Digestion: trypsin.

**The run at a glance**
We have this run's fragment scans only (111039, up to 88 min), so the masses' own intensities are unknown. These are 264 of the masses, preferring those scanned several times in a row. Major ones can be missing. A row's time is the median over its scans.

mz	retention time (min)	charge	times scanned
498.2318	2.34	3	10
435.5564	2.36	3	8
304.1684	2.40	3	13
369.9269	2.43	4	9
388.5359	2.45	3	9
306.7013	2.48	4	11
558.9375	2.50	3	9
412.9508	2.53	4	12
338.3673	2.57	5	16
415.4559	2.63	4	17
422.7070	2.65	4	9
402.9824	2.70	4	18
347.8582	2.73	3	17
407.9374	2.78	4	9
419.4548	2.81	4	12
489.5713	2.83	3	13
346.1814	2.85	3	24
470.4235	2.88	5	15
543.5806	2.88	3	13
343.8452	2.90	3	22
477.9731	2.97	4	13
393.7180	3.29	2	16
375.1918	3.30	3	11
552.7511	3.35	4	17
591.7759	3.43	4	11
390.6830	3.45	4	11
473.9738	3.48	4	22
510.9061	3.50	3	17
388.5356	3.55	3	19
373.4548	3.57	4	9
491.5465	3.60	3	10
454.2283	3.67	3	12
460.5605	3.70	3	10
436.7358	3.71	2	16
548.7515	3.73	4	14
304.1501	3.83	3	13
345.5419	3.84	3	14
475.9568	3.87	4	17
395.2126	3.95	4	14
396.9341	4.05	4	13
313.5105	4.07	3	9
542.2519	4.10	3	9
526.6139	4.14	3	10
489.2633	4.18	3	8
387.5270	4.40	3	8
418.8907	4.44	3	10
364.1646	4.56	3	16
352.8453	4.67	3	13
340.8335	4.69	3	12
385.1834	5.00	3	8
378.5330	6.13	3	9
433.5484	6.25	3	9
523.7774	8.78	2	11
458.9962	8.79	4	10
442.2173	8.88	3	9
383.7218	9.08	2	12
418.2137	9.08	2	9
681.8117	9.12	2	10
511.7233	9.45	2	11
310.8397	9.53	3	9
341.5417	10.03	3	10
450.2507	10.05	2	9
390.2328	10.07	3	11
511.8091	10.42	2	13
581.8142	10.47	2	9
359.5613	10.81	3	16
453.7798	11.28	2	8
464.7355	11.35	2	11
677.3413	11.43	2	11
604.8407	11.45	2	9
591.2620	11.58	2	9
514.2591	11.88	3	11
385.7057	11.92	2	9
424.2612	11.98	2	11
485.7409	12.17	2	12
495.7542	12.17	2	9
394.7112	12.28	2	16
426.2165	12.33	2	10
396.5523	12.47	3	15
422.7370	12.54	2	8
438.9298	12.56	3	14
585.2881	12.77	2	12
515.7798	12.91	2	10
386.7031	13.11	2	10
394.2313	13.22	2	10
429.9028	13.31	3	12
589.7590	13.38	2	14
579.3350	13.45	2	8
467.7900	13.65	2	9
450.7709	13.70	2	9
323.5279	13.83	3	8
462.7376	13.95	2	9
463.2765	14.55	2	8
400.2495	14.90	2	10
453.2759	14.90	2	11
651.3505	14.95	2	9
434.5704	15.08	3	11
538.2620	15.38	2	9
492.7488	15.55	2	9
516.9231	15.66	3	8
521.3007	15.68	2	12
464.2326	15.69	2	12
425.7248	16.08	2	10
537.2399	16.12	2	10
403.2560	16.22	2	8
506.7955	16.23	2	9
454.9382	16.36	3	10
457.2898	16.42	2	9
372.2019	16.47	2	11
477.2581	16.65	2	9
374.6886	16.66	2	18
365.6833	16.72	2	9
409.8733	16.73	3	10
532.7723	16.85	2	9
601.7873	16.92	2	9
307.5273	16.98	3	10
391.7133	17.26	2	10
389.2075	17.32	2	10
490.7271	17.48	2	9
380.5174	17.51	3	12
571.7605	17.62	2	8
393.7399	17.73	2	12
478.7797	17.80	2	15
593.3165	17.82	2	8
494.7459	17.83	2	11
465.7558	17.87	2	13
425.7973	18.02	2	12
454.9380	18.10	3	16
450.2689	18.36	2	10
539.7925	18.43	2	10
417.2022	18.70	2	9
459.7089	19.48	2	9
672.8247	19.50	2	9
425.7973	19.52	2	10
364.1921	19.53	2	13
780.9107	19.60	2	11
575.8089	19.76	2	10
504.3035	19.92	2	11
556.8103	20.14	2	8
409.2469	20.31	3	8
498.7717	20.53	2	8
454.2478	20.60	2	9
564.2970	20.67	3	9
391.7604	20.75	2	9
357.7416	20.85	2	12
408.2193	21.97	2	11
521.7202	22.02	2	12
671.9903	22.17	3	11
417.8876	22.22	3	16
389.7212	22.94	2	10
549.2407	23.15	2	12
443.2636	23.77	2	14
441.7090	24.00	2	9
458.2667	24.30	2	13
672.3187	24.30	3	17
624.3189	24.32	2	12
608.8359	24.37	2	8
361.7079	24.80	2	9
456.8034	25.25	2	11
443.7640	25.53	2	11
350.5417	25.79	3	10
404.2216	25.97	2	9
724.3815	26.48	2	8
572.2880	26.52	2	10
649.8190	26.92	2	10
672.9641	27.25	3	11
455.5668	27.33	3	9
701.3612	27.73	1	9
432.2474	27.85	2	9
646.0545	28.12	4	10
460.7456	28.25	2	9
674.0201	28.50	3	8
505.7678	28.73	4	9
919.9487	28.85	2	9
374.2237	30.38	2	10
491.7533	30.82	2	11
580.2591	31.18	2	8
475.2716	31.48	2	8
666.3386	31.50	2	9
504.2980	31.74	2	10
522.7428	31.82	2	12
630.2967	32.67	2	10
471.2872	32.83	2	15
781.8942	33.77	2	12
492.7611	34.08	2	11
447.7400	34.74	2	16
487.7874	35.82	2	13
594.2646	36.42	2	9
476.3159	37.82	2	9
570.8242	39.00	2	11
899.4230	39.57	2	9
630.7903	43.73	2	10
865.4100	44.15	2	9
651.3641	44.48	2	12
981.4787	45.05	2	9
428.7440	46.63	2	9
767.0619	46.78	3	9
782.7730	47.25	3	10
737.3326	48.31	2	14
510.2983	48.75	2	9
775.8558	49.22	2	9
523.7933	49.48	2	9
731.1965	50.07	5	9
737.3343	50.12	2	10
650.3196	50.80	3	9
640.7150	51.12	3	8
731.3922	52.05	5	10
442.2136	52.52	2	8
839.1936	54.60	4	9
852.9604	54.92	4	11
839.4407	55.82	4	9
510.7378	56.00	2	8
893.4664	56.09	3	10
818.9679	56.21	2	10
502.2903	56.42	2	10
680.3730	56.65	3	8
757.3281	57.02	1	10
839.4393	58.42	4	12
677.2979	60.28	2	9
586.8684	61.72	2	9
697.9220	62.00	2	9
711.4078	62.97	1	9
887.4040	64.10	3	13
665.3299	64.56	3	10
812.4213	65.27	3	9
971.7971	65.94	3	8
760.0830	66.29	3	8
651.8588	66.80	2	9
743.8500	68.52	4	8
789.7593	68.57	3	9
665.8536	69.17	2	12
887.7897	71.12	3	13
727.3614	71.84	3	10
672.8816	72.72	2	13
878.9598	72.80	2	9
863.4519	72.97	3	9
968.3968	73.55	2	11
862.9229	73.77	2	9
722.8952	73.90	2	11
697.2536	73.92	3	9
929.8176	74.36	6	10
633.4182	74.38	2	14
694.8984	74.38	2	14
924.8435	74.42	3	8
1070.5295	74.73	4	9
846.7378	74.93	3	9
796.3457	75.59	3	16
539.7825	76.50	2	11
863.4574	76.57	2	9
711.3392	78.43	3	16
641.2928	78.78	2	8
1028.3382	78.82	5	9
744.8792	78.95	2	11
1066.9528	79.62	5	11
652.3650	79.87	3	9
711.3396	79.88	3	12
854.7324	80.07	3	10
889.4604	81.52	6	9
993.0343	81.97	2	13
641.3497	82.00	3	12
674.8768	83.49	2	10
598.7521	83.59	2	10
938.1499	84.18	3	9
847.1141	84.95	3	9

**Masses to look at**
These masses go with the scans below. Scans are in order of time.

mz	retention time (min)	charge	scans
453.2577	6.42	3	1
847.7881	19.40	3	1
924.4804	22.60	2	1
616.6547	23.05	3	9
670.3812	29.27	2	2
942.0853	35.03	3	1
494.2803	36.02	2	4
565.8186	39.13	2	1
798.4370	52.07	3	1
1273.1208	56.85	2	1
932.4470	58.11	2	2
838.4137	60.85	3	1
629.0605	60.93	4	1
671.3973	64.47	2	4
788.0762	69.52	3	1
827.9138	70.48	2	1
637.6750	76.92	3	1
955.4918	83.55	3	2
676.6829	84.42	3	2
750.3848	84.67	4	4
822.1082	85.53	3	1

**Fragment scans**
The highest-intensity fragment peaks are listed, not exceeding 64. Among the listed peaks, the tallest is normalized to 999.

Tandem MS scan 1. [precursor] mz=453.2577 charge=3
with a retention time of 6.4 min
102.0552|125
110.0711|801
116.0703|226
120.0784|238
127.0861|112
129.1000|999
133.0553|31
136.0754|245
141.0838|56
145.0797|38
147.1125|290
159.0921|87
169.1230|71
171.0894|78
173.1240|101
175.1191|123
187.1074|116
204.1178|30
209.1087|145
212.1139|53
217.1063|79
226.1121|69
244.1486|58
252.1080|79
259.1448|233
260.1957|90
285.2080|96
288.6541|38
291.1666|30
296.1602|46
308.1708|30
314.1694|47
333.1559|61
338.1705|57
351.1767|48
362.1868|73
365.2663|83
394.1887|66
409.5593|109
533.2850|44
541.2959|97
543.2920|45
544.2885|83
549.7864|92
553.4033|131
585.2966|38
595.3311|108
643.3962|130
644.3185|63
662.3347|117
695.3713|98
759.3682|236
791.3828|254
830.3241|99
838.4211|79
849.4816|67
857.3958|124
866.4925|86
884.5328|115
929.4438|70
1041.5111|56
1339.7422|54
Fragment assignments: no ion series assigned
Sequences that fit: no confident match

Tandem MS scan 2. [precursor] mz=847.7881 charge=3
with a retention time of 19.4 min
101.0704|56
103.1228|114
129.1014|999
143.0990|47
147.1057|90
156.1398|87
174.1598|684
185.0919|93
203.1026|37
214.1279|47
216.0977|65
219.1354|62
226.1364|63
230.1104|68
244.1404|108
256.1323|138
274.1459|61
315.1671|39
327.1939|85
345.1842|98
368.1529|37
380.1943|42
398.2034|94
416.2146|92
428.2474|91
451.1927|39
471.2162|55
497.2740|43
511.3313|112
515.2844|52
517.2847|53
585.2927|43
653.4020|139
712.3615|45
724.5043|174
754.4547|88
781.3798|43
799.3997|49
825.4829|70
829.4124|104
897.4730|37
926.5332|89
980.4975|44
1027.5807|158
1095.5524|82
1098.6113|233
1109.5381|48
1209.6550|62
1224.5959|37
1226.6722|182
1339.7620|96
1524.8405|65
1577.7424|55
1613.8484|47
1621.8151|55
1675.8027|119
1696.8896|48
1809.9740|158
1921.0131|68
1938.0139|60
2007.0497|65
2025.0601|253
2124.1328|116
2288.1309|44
Fragment assignments: 129.1014 = y1-H2O, 2025.0601 = y20, 1098.6113 = y11, 1226.6722 = y12, 1027.5807 = y10, 1809.9740 = y18, 653.4020 = y6, 256.1323 = b3-H2O, 2124.1328 = y21, 1339.7620 = y13, 398.2034 = b5-H2O, 185.0919 = b2-H2O, 416.2146 = b5, 428.2474 = y4, 926.5332 = y9, 754.4547 = y7, 825.4829 = y8, 1921.0131 = y19-NH3, 1524.8405 = y15, 2007.0497 = y20-H2O, 1209.6550 = y12-NH3, 1938.0139 = y19, 101.0704 = immonium Q, 515.2844 = b6, 1696.8896 = y17, 712.3615 = b8-H2O, 497.2740 = b6-H2O, 315.1671 = VSQ internal, 203.1026 = b2
Sequences that fit: {"TTAAAVSQIGDGQIQATTATPKPSPK at M+2": "firm"}

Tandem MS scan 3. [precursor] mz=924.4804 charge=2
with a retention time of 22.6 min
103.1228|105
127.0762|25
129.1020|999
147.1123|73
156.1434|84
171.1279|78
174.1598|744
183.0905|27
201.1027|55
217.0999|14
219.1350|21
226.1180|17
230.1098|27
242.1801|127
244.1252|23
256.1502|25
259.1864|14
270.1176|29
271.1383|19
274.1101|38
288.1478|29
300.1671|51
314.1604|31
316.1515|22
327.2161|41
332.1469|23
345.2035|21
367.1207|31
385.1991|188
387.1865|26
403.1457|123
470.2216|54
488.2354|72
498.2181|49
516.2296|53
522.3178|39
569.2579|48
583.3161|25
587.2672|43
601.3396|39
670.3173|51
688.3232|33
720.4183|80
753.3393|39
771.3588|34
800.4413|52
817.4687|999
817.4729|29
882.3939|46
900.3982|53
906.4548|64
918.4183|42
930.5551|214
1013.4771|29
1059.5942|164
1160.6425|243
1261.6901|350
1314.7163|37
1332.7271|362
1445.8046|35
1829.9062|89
Fragment assignments: 817.4687 = y7, 1332.7271 = y12, 1261.6901 = y11, 1160.6425 = y10, 930.5551 = y8, 1059.5942 = y9, 403.1457 = b4, 720.4183 = y6, 488.2354 = a5, 900.3982 = b9-H2O, 516.2296 = b5, 800.4413 = y7-NH3, 498.2181 = b5-H2O, 569.2579 = b6-H2O, 587.2672 = b6, 522.3178 = y4, 1314.7163 = y12-H2O, 1445.8046 = y13, 771.3588 = b8-H2O, 1013.4771 = b10-H2O, 387.1865 = ASDI internal, 332.1469 = TTE internal, 316.1515 = SDI internal
Sequences that fit: {"EASDIATTELPPTHPIR": "firm"}

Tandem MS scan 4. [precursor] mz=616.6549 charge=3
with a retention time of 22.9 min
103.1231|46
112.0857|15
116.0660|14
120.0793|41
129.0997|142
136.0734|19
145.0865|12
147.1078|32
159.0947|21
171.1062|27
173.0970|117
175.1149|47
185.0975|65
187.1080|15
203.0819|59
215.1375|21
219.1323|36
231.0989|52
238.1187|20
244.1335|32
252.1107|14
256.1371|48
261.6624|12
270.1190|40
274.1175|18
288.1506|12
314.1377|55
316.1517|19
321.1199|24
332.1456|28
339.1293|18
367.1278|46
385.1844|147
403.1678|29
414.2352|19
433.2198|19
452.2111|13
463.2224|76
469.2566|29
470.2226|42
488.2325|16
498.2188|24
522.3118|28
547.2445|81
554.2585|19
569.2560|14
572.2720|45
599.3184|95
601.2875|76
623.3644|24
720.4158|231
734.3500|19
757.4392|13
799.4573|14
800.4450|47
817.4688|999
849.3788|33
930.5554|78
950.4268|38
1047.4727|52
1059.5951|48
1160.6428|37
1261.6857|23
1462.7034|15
The same neutral mass as scan 3, in a different charge state and at about the same time. Shared peaks include scan 3's y4, y6, y7, y8, y9, y10 and y11.
Fragment assignments: 817.4688 = y7, 720.4158 = y6, 930.5554 = y8, 314.1377 = TTE-H2O internal, 231.0989 = TE internal, 1059.5951 = y9, 800.4450 = y7-NH3, 1160.6428 = y10, 332.1456 = TTE internal, 522.3118 = y4, 623.3644 = y5, 498.2188 = b5-H2O, 1261.6857 = y11, 316.1517 = SDI internal, 433.2198 = PPTH internal, 112.0857 = immonium R-NH3, 799.4573 = y7-H2O, 569.2560 = b6-H2O, 261.6624 = y4^2
Sequences that fit: {"EASDIATTELPPTHPIR": "firm"}

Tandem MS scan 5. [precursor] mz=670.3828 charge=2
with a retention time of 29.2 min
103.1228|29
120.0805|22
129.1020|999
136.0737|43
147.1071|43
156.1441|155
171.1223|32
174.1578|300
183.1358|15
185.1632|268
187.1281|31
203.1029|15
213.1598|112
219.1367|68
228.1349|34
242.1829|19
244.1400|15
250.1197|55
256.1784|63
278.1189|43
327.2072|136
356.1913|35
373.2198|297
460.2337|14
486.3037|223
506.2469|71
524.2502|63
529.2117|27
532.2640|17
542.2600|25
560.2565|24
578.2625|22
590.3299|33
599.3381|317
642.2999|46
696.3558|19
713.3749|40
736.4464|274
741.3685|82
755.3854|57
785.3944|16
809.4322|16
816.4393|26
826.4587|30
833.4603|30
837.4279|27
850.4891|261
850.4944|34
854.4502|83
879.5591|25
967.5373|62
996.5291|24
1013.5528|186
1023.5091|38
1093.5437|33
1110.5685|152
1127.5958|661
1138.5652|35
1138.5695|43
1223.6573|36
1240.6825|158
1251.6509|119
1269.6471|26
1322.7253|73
Fragment assignments: 1127.5958 = y9, 373.2198 = y3, 736.4464 = y6, 185.1632 = a2, 850.4891 = y7, 486.3037 = y4, 1013.5528 = y8, 1240.6825 = y10, 1110.5685 = y9-NH3, 213.1598 = b2, 854.4502 = b7, 741.3685 = b6, 967.5373 = b8, 136.0737 = immonium Y, 713.3749 = a6, 1223.6573 = y10-NH3, 356.1913 = y3-NH3, 228.1349 = IN internal, 826.4587 = a7, 833.4603 = y7-NH3, 529.2117 = NYNH internal, 837.4279 = b7-NH3, 996.5291 = y8-NH3
Sequences that fit: {"VINYNHLLPTR": "good"}

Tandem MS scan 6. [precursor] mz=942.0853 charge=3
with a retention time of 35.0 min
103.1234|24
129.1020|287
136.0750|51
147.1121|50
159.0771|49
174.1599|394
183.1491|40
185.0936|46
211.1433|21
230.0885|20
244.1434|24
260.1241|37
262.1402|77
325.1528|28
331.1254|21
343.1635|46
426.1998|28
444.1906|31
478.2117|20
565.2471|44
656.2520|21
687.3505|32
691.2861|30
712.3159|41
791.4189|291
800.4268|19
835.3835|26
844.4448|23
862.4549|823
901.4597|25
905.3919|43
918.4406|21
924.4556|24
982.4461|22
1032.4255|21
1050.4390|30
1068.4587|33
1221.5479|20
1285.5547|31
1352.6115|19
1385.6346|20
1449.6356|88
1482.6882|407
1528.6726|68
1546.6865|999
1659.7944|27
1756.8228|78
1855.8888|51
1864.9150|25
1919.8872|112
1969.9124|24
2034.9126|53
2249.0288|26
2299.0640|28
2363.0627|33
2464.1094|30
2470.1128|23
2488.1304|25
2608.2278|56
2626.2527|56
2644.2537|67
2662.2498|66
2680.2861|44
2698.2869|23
Fragment assignments: 1546.6865 = y13, 1482.6882 = y13-CH4SO, 129.1020 = y1-H2O, 1919.8872 = y16, 1449.6356 = y12, 1756.8228 = y15, 262.1402 = y2, 1528.6726 = y13-H2O, 2034.9126 = y17, 1855.8888 = y16-CH4SO, 136.0750 = immonium Y, 147.1121 = y1, 159.0771 = b2, 343.1635 = b4-H2O, 565.2471 = y5, 905.3919 = b9, 712.3159 = y6, 260.1241 = b3, 2363.0627 = y20, 1068.4587 = b10, 1050.4390 = b10-H2O, 691.2861 = b7, 2464.1094 = y21, 2299.0640 = y20-CH4SO, 1659.7944 = y14, 2249.0288 = y19, 331.1254 = TND internal, 478.2117 = y4, 1385.6346 = y12-CH4SO
Sequences that fit: {"TGTTTNDVDYPIPPNHEM[+15.9949]IFSTDDK": "good"}

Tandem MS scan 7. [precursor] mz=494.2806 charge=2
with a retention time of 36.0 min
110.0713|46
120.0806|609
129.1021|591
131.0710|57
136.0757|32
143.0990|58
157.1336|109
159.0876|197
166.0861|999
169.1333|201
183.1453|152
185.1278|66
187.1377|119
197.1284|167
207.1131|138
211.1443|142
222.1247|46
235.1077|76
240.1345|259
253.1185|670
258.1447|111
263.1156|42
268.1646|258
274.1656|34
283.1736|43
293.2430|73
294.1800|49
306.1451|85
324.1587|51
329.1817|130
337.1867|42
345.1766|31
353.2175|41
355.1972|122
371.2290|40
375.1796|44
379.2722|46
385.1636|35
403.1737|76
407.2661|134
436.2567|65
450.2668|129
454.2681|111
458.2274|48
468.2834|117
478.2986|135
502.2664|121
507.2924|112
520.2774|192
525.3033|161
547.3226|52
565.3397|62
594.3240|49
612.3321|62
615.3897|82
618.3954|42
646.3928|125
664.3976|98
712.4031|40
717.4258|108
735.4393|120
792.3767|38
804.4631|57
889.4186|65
Fragment assignments: 240.1345 = b2-H2O, 520.2774 = y5, 450.2668 = b4-H2O, 502.2664 = y5-H2O, 468.2834 = b4, 258.1447 = b2, 612.3321 = b6, 594.3240 = b6-H2O, 353.2175 = b3-H2O, 371.2290 = b3, 712.4031 = y7-H2O
Sequences that fit: {"KEIPSGLLM": "good"}

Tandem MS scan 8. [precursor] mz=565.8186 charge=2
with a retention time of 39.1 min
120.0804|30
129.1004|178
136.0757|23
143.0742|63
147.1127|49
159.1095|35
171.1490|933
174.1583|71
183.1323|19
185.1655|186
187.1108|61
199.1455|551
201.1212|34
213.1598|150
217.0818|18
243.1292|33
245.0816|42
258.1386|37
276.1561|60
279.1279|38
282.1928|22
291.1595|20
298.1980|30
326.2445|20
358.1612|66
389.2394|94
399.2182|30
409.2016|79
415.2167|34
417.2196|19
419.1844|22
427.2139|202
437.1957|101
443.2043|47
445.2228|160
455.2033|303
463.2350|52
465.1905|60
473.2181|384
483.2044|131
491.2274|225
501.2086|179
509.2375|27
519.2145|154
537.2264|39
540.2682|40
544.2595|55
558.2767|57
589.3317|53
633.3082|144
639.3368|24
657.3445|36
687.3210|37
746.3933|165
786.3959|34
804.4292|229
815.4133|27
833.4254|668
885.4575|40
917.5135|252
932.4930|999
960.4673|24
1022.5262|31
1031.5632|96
Fragment assignments: 932.4930 = y8, 171.1490 = a2, 833.4254 = y7, 199.1455 = b2, 746.3933 = y6, 633.3082 = y5, 1031.5632 = y9, 389.2394 = y3, 358.1612 = LDE internal, 276.1561 = y2, 147.1127 = y1, 415.2167 = VSLD internal, 815.4133 = y7-H2O, 417.2196 = y7^2
Sequences that fit: {"VVVSLDELEK": "firm"}

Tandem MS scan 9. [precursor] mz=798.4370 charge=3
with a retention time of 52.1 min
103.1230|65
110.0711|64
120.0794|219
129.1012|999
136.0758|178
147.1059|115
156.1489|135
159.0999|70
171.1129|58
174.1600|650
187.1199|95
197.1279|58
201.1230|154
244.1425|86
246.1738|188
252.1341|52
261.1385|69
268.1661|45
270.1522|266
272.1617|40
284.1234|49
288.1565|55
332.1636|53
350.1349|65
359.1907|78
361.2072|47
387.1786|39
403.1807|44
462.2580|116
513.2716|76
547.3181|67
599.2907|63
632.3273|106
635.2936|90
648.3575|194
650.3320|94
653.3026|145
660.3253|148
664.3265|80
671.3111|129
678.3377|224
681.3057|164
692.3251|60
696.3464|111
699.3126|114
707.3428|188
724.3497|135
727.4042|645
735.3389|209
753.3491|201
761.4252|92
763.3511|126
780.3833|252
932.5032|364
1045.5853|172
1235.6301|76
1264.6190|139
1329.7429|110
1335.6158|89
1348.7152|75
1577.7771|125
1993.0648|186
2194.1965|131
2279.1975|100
Fragment assignments: 129.1012 = y1-H2O, 932.5032 = y9, 648.3575 = y6, 1993.0648 = y19, 1045.5853 = y10, 201.1230 = b2, 462.2580 = y4, 1329.7429 = y13, 761.4252 = y7, 1235.6301 = b12, 1348.7152 = b13, 110.0711 = immonium H, 288.1565 = b3, 361.2072 = y3, 272.1617 = y5-H2O^2
Sequences that fit: {"ISSIAVIDHQGNLLGNISVTDVK": "firm"}

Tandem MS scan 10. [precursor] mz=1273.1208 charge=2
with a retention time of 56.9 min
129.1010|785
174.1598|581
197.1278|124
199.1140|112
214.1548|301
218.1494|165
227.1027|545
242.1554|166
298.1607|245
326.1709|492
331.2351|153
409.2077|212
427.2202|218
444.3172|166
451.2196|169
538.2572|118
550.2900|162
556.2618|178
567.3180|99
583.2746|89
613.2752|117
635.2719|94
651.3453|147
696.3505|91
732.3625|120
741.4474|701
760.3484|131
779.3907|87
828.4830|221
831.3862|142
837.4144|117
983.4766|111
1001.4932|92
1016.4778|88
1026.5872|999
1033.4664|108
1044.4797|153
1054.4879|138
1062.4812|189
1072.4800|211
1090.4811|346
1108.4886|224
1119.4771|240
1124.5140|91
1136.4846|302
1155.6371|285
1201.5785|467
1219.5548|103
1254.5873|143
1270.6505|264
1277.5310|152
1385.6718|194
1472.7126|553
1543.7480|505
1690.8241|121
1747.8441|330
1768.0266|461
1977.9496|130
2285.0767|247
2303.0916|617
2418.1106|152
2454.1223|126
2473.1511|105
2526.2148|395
Fragment assignments: 1026.5872 = y10, 129.1010 = y1-H2O, 741.4474 = y7, 2303.0916 = y22, 1472.7126 = y14, 227.1027 = PE internal, 1543.7480 = y15, 326.1709 = PEV internal, 1747.8441 = y17, 214.1548 = a2, 1155.6371 = y11, 1270.6505 = y12, 2285.0767 = y22-H2O, 828.4830 = y8, 427.2202 = PEVT internal, 1385.6718 = y13, 556.2618 = PEVTE internal, 451.2196 = b4-NH3, 444.3172 = y4, 218.1494 = y2, 550.2900 = b5-NH3, 331.2351 = y3, 651.3453 = b6-NH3, 1977.9496 = y19, 1690.8241 = y16, 837.4144 = b8-NH3, 983.4766 = b9-H2O, 567.3180 = b5, 1001.4932 = b9, 583.2746 = PTSPAE internal, 779.3907 = b7-H2O
Sequences that fit: {"QLPEVTEGFASDDEPTSPAELLAK at M+1": "firm"}

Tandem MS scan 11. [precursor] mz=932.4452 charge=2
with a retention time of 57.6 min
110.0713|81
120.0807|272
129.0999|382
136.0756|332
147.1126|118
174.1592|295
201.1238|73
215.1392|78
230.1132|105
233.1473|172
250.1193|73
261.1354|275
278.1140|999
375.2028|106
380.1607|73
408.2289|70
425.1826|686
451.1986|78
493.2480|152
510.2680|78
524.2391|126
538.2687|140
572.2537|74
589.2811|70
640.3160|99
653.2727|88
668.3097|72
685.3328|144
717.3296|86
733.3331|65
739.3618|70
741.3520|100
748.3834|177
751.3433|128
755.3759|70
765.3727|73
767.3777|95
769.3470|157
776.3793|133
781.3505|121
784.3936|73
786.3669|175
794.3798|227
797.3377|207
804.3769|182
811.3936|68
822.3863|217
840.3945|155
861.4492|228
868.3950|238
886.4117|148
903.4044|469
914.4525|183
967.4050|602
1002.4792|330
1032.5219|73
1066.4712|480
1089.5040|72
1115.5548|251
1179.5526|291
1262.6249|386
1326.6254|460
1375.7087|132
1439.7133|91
Fragment assignments: 278.1140 = b2, 425.1826 = b3, 967.4050 = y8, 1066.4712 = y9, 903.4044 = y8-CH4SO, 1326.6254 = y11, 1262.6249 = y11-CH4SO, 136.0756 = immonium Y, 1002.4792 = y9-CH4SO, 1179.5526 = y10, 120.0807 = immonium F, 1115.5548 = y10-CH4SO, 685.3328 = b5, 538.2687 = b4, 1375.7087 = y12-CH4SO, 524.2391 = y4, 781.3505 = y6, 147.1126 = y1, 375.2028 = NFI internal, 1439.7133 = y12, 653.2727 = y5, 510.2680 = a4, 250.1193 = a2, 668.3097 = b5-NH3, 589.2811 = y5-CH4SO, 408.2289 = FIF internal
Sequences that fit: {"YNFIFIVGEQEM[+15.9949]TEK": "firm"}

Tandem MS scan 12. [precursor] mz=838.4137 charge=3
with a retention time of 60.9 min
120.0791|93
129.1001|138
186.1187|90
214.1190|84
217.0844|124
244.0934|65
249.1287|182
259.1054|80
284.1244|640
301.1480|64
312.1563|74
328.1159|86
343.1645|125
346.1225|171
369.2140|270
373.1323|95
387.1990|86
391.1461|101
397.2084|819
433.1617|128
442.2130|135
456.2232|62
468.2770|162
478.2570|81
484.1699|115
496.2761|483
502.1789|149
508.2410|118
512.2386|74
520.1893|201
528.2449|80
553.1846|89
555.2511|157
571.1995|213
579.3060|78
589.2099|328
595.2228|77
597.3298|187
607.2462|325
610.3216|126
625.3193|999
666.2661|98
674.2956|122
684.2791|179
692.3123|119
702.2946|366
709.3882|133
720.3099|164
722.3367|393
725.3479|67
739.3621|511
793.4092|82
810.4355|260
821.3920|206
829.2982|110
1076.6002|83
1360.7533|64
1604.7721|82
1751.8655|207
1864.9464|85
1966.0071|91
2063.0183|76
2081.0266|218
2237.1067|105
Fragment assignments: 2081.0266 = y17, 1751.8655 = y14, 2237.1067 = y19, 120.0791 = immonium F, 1966.0071 = y16, 1864.9464 = y15, 1076.6002 = y9, 259.1054 = b2-H2O, 2063.0183 = y17-H2O
Sequences that fit: {"EFGVDTIFEDFHYEEKPLVAK": "good"}

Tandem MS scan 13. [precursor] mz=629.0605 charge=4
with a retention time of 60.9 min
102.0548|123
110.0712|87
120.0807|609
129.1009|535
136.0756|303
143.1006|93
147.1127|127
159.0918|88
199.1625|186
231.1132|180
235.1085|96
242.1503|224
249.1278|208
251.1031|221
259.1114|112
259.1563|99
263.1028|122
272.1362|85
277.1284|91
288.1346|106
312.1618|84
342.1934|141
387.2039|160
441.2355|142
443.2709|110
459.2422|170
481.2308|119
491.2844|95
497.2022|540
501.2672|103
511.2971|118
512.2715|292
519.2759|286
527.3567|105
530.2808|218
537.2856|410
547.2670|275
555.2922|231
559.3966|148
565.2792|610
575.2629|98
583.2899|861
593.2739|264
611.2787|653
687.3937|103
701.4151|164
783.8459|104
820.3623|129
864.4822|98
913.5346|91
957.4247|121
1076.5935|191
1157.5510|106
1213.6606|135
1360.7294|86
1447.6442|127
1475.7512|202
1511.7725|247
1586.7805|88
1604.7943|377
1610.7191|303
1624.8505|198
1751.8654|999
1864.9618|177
Same neutral mass as scan 12, in a different charge state and at about the same time. The peaks in common include scan 12's y9, y14 and y15.
Fragment assignments: 1751.8654 = y14, 120.0807 = immonium F, 129.1009 = y1-H2O, 1604.7943 = y13, 136.0756 = immonium Y, 1475.7512 = y12, 1076.5935 = y9, 1864.9618 = y15, 1213.6606 = y10, 147.1127 = y1, 102.0548 = a1, 259.1114 = b2-H2O, 527.3567 = y5, 913.5346 = y8, 1586.7805 = y13-H2O, 110.0712 = immonium H, 1360.7294 = y11
Sequences that fit: {"EFGVDTIFEDFHYEEKPLVAK": "firm"}

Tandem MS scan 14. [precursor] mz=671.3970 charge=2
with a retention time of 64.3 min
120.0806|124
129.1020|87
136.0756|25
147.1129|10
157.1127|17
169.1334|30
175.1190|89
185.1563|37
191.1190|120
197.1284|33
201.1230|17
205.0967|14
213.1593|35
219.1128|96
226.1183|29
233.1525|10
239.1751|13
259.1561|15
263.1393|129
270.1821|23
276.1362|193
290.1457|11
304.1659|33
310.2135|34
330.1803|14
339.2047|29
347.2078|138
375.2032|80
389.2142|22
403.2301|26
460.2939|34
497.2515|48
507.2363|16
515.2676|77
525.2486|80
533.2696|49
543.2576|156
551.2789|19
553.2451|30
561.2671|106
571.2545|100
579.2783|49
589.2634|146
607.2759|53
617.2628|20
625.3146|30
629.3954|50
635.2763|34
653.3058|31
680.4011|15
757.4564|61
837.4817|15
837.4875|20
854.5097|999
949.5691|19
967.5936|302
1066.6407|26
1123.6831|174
Fragment assignments: 854.5097 = y7, 967.5936 = y8, 276.1362 = b3, 1123.6831 = y10, 347.2078 = a4, 120.0806 = immonium F, 191.1190 = a2, 219.1128 = b2, 175.1190 = y1, 375.2032 = b4, 757.4564 = y6, 629.3954 = y5, 213.1593 = VL internal, 310.2135 = VLP internal, 304.1659 = FGV internal, 339.2047 = LPQ internal, 226.1183 = PQ internal, 403.2301 = y3, 270.1821 = GVL internal, 837.4817 = y7-NH3, 680.4011 = PQLIID internal, 205.0967 = FG internal, 290.1457 = y2
Sequences that fit: {"AFGVLPQLIIDR": "firm"}

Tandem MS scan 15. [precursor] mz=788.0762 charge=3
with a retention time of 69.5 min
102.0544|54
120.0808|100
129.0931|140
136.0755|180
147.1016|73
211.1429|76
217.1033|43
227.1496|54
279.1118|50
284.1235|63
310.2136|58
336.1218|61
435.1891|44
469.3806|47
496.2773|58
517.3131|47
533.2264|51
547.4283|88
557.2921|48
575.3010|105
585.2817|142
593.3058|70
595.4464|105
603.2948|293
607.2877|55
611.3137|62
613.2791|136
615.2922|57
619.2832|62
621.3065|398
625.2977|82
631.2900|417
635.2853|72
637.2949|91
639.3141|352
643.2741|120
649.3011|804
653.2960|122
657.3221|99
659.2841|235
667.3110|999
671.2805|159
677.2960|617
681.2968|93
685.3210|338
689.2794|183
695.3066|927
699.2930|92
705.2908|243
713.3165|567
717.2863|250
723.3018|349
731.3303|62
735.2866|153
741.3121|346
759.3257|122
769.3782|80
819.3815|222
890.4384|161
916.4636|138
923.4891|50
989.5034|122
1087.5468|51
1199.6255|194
Fragment assignments: 717.2863 = b7-H2O, 819.3815 = y7, 1199.6255 = y11, 136.0755 = immonium Y, 890.4384 = y8, 735.2866 = b7, 989.5034 = y9, 102.0544 = immonium E, 435.1891 = b4, 217.1033 = y3^2
Sequences that fit: {"N[+0.9840]YVGENGLSLIPLVAPSTTEER at M+2": "speculative", "NYVGEN[+0.9840]GLSLIPLVAPSTTEER at M+2": "speculative", "NYVGENGLSLIPLVAPSTTEER at M+3": "speculative"}
The extra dalton could be deamidation or an isotope peak.

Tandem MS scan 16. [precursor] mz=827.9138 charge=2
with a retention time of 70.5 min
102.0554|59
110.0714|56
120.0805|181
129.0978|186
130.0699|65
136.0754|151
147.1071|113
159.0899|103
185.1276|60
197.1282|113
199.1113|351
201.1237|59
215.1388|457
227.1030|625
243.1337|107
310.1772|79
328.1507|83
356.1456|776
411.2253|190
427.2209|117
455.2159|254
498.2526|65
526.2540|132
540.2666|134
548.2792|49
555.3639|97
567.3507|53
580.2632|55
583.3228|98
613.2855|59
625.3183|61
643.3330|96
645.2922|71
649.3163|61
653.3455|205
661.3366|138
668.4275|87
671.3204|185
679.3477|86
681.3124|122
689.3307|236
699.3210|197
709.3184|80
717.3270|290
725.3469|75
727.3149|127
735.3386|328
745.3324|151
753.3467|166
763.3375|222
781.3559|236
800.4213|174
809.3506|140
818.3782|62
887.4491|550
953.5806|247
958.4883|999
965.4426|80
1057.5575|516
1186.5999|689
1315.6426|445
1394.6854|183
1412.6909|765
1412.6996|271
Fragment assignments: 958.4883 = y8, 356.1456 = PEE internal, 1412.6909 = y12, 1186.5999 = y10, 227.1030 = PE internal, 887.4491 = y7, 1057.5575 = y9, 215.1388 = a2, 1315.6426 = y11, 455.2159 = PEEV internal, 653.3455 = y5, 411.2253 = y3, 1394.6854 = y12-H2O, 120.0805 = immonium F, 800.4213 = y6, 136.0754 = immonium Y, 540.2666 = y4, 526.2540 = PEEVA internal, 243.1337 = b2, 310.1772 = y2, 649.3163 = y11-H2O^2, 613.2855 = PEEVAS internal, 102.0554 = a1, 580.2632 = b5-H2O
Sequences that fit: {"ELPEEVASFLETYK": "firm"}

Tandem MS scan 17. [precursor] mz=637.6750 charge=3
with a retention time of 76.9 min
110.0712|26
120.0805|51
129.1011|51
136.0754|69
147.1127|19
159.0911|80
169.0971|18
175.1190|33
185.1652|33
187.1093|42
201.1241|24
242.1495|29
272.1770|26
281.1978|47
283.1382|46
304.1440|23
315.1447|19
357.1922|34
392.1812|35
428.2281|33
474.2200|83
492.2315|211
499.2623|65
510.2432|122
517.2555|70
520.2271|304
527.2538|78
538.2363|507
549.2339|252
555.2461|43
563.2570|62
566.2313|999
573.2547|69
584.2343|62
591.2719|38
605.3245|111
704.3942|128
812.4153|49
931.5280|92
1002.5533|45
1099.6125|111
Fragment assignments: 704.3942 = y6, 1099.6125 = y10, 605.3245 = y5, 931.5280 = y8, 159.0911 = immonium W, 812.4153 = b7, 1002.5533 = y9, 357.1922 = b3, 175.1190 = y1, 428.2281 = b4, 272.1770 = a2
Sequences that fit: {"IWGAPTWPANLVETISR": "firm"}

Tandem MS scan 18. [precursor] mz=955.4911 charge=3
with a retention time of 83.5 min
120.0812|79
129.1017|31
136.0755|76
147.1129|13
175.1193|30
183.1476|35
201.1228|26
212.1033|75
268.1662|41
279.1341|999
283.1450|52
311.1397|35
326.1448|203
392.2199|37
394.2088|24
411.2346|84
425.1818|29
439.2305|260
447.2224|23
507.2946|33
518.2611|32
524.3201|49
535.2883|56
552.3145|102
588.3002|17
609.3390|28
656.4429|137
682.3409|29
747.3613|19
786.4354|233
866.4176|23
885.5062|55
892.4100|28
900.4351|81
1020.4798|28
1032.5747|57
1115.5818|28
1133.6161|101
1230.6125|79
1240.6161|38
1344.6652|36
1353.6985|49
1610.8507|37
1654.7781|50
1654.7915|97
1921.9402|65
Fragment assignments: 279.1341 = y2, 439.2305 = IPNN internal, 326.1448 = PNN internal, 552.3145 = PNNLL internal, 1654.7915 = b16, 900.4351 = b8, 120.0812 = immonium F, 136.0755 = immonium Y, 212.1033 = NP internal, 1921.9402 = b19, 283.1450 = a2, 1353.6985 = b13, 268.1662 = PIG internal, 1240.6161 = b12, 392.2199 = y3, 311.1397 = b2, 425.1818 = b3, 1115.5818 = y22^2
Sequences that fit: {"YFNPIGAHPSGVIGEDPLGIPNNLLPY": "good"}

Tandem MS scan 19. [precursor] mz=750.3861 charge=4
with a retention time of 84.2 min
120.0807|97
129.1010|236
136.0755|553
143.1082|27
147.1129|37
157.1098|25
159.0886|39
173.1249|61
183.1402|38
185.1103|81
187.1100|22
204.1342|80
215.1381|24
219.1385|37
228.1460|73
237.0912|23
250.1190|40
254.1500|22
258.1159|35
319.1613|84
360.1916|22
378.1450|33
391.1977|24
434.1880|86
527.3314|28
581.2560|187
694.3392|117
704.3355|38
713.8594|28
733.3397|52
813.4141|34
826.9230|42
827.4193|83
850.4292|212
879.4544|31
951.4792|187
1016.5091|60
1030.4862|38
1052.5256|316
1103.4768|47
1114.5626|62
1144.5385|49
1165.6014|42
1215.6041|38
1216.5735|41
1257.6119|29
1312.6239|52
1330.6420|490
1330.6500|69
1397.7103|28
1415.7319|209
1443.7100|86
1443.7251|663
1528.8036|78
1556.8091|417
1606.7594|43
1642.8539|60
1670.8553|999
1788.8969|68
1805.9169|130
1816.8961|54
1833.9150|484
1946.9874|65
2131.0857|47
Fragment assignments: 1670.8553 = b14, 1443.7251 = b12, 136.0755 = immonium Y, 1330.6420 = b11, 1833.9150 = b15, 1556.8091 = b13, 1052.5256 = y10, 129.1010 = y1-H2O, 850.4292 = y8, 1415.7319 = a12, 951.4792 = y9, 581.2560 = y5, 1805.9169 = a15, 694.3392 = y6, 120.0807 = immonium F, 434.1880 = y4, 319.1613 = y3, 827.4193 = b14-NH3^2, 204.1342 = y2, 1946.9874 = b16, 1114.5626 = b9, 1642.8539 = a14, 1816.8961 = b15-NH3, 1312.6239 = b11-H2O, 2131.0857 = b18-H2O, 1165.6014 = y11, 826.9230 = b14-H2O^2, 1215.6041 = b10, 147.1129 = y1, 527.3314 = b4, 713.8594 = b12-NH3^2, 215.1381 = LT internal, 391.1977 = LNY internal, 187.1100 = y2-NH3
Sequences that fit: {"KVWLSFTHDTDILNYLTTVGLFDDGK": "firm"}

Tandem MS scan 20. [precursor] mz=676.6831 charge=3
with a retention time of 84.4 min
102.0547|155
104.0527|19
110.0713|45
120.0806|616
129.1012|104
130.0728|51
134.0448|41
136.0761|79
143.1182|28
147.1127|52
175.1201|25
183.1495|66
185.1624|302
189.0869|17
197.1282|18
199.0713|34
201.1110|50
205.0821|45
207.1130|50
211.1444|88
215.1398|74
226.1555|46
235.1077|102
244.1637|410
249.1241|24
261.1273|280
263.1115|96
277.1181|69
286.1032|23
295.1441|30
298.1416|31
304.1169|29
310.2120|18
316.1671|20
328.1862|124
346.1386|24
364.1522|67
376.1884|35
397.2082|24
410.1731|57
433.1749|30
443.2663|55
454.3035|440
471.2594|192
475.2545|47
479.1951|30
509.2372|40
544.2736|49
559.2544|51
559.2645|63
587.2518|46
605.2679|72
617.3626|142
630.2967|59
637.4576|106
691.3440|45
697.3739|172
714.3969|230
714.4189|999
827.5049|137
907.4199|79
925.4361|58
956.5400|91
Fragment assignments: 714.4189 = y6, 120.0806 = immonium F, 454.3035 = y4, 244.1637 = y2, 185.1624 = a2, 471.2594 = IPYP internal, 102.0547 = immonium E, 617.3626 = y5, 827.5049 = y7, 328.1862 = b3, 129.1012 = y1-H2O, 235.1077 = FS internal, 956.5400 = y8, 211.1444 = IP internal, 907.4199 = b8-H2O, 136.0761 = immonium Y, 277.1181 = FE internal, 364.1522 = FSE internal, 183.1495 = IP-CO internal, 925.4361 = b8, 410.1731 = DFF internal, 147.1127 = y1, 207.1130 = FS-CO internal, 475.2545 = b4, 226.1555 = y2-H2O, 691.3440 = b6-H2O, 376.1884 = IDF internal, 295.1441 = FF internal, 346.1386 = FSE-H2O internal, 249.1241 = FE-CO internal
Sequences that fit: {"VIDFFSESFEIPYPLPK": "firm"}

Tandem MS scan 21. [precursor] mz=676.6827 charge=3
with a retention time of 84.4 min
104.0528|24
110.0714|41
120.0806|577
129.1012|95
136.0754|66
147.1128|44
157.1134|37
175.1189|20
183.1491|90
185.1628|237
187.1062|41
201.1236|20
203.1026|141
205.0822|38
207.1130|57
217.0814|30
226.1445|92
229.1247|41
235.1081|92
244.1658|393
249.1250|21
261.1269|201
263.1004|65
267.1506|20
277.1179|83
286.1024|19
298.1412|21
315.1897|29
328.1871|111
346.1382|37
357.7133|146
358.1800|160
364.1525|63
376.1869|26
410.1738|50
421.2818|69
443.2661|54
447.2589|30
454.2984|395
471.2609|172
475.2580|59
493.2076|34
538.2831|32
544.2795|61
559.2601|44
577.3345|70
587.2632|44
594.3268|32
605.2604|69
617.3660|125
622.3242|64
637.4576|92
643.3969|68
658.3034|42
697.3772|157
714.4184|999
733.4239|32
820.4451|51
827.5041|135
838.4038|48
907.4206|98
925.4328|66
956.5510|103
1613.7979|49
The same precursor as scan 20 and at about the same time. Shared peaks include scan 20's b8, y1, y2, y4, y5, y6, y7 and y8.
Fragment assignments: 714.4184 = y6, 120.0806 = immonium F, 454.2984 = y4, 244.1658 = y2, 185.1628 = a2, 471.2609 = IPYP internal, 357.7133 = y6^2, 827.5041 = y7, 617.3660 = y5, 328.1871 = b3, 956.5510 = y8, 907.4206 = b8-H2O, 129.1012 = y1-H2O, 235.1081 = FS internal, 277.1179 = FE internal, 925.4328 = b8, 136.0754 = immonium Y, 263.1004 = DF internal, 622.3242 = b5, 364.1525 = FSE internal, 475.2580 = b4, 207.1130 = FS-CO internal, 410.1738 = DFF internal, 838.4038 = b7, 147.1128 = y1, 346.1382 = FSE-H2O internal, 594.3268 = a5, 447.2589 = a4, 217.0814 = SE internal, 376.1869 = IDF internal, 249.1250 = FE-CO internal
Sequences that fit: {"VIDFFSESFEIPYPLPK": "firm"}

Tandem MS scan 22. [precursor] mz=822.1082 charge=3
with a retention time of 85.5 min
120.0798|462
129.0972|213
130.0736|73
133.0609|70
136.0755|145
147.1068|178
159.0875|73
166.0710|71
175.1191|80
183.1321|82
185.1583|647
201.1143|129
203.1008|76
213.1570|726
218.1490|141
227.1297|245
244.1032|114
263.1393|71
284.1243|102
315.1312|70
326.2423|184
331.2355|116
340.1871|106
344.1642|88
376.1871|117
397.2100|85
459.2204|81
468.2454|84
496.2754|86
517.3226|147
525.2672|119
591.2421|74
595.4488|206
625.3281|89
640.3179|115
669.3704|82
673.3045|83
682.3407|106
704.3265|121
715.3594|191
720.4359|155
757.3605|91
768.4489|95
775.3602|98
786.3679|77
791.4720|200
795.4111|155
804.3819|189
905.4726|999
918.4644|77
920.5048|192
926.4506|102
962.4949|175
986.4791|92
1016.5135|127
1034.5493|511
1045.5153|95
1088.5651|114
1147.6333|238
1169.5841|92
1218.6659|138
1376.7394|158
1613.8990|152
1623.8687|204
Fragment assignments: 213.1570 = b2, 1034.5493 = y9, 120.0798 = immonium F, 1147.6333 = y10, 791.4720 = y7, 920.5048 = y8, 326.2423 = b3, 1376.7394 = y13, 720.4359 = y6, 218.1490 = y2, 1218.6659 = y11, 331.2355 = y3, 768.4489 = b7, 669.3704 = b6, 315.1312 = NEA internal
Sequences that fit: {"VLIIDDVM[+15.9949]TAGTAINEAFEIIAK at M+1": "firm"}

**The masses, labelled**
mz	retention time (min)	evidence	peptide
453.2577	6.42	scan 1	no label
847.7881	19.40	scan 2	TTAAAVSQIGDGQIQATTATPKPSPK at M+2
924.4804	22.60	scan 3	EASDIATTELPPTHPIR
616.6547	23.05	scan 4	EASDIATTELPPTHPIR
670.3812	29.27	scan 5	VINYNHLLPTR
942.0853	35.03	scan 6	TGTTTNDVDYPIPPNHEM[+15.9949]IFSTDDK
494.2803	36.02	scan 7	KEIPSGLLM
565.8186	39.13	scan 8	VVVSLDELEK
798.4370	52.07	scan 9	ISSIAVIDHQGNLLGNISVTDVK
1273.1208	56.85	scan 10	QLPEVTEGFASDDEPTSPAELLAK at M+1
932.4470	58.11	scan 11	YNFIFIVGEQEM[+15.9949]TEK
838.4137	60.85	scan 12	EFGVDTIFEDFHYEEKPLVAK
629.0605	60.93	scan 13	EFGVDTIFEDFHYEEKPLVAK
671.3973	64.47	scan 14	AFGVLPQLIIDR
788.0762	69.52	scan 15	N[+0.9840]YVGENGLSLIPLVAPSTTEER at M+2 (only a guess)
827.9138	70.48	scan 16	ELPEEVASFLETYK
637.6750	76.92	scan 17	IWGAPTWPANLVETISR
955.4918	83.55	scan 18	YFNPIGAHPSGVIGEDPLGIPNNLLPY
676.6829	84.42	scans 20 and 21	VIDFFSESFEIPYPLPK
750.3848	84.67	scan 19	KVWLSFTHDTDILNYLTTVGLFDDGK
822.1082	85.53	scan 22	VLIIDDVM[+15.9949]TAGTAINEAFEIIAK at M+1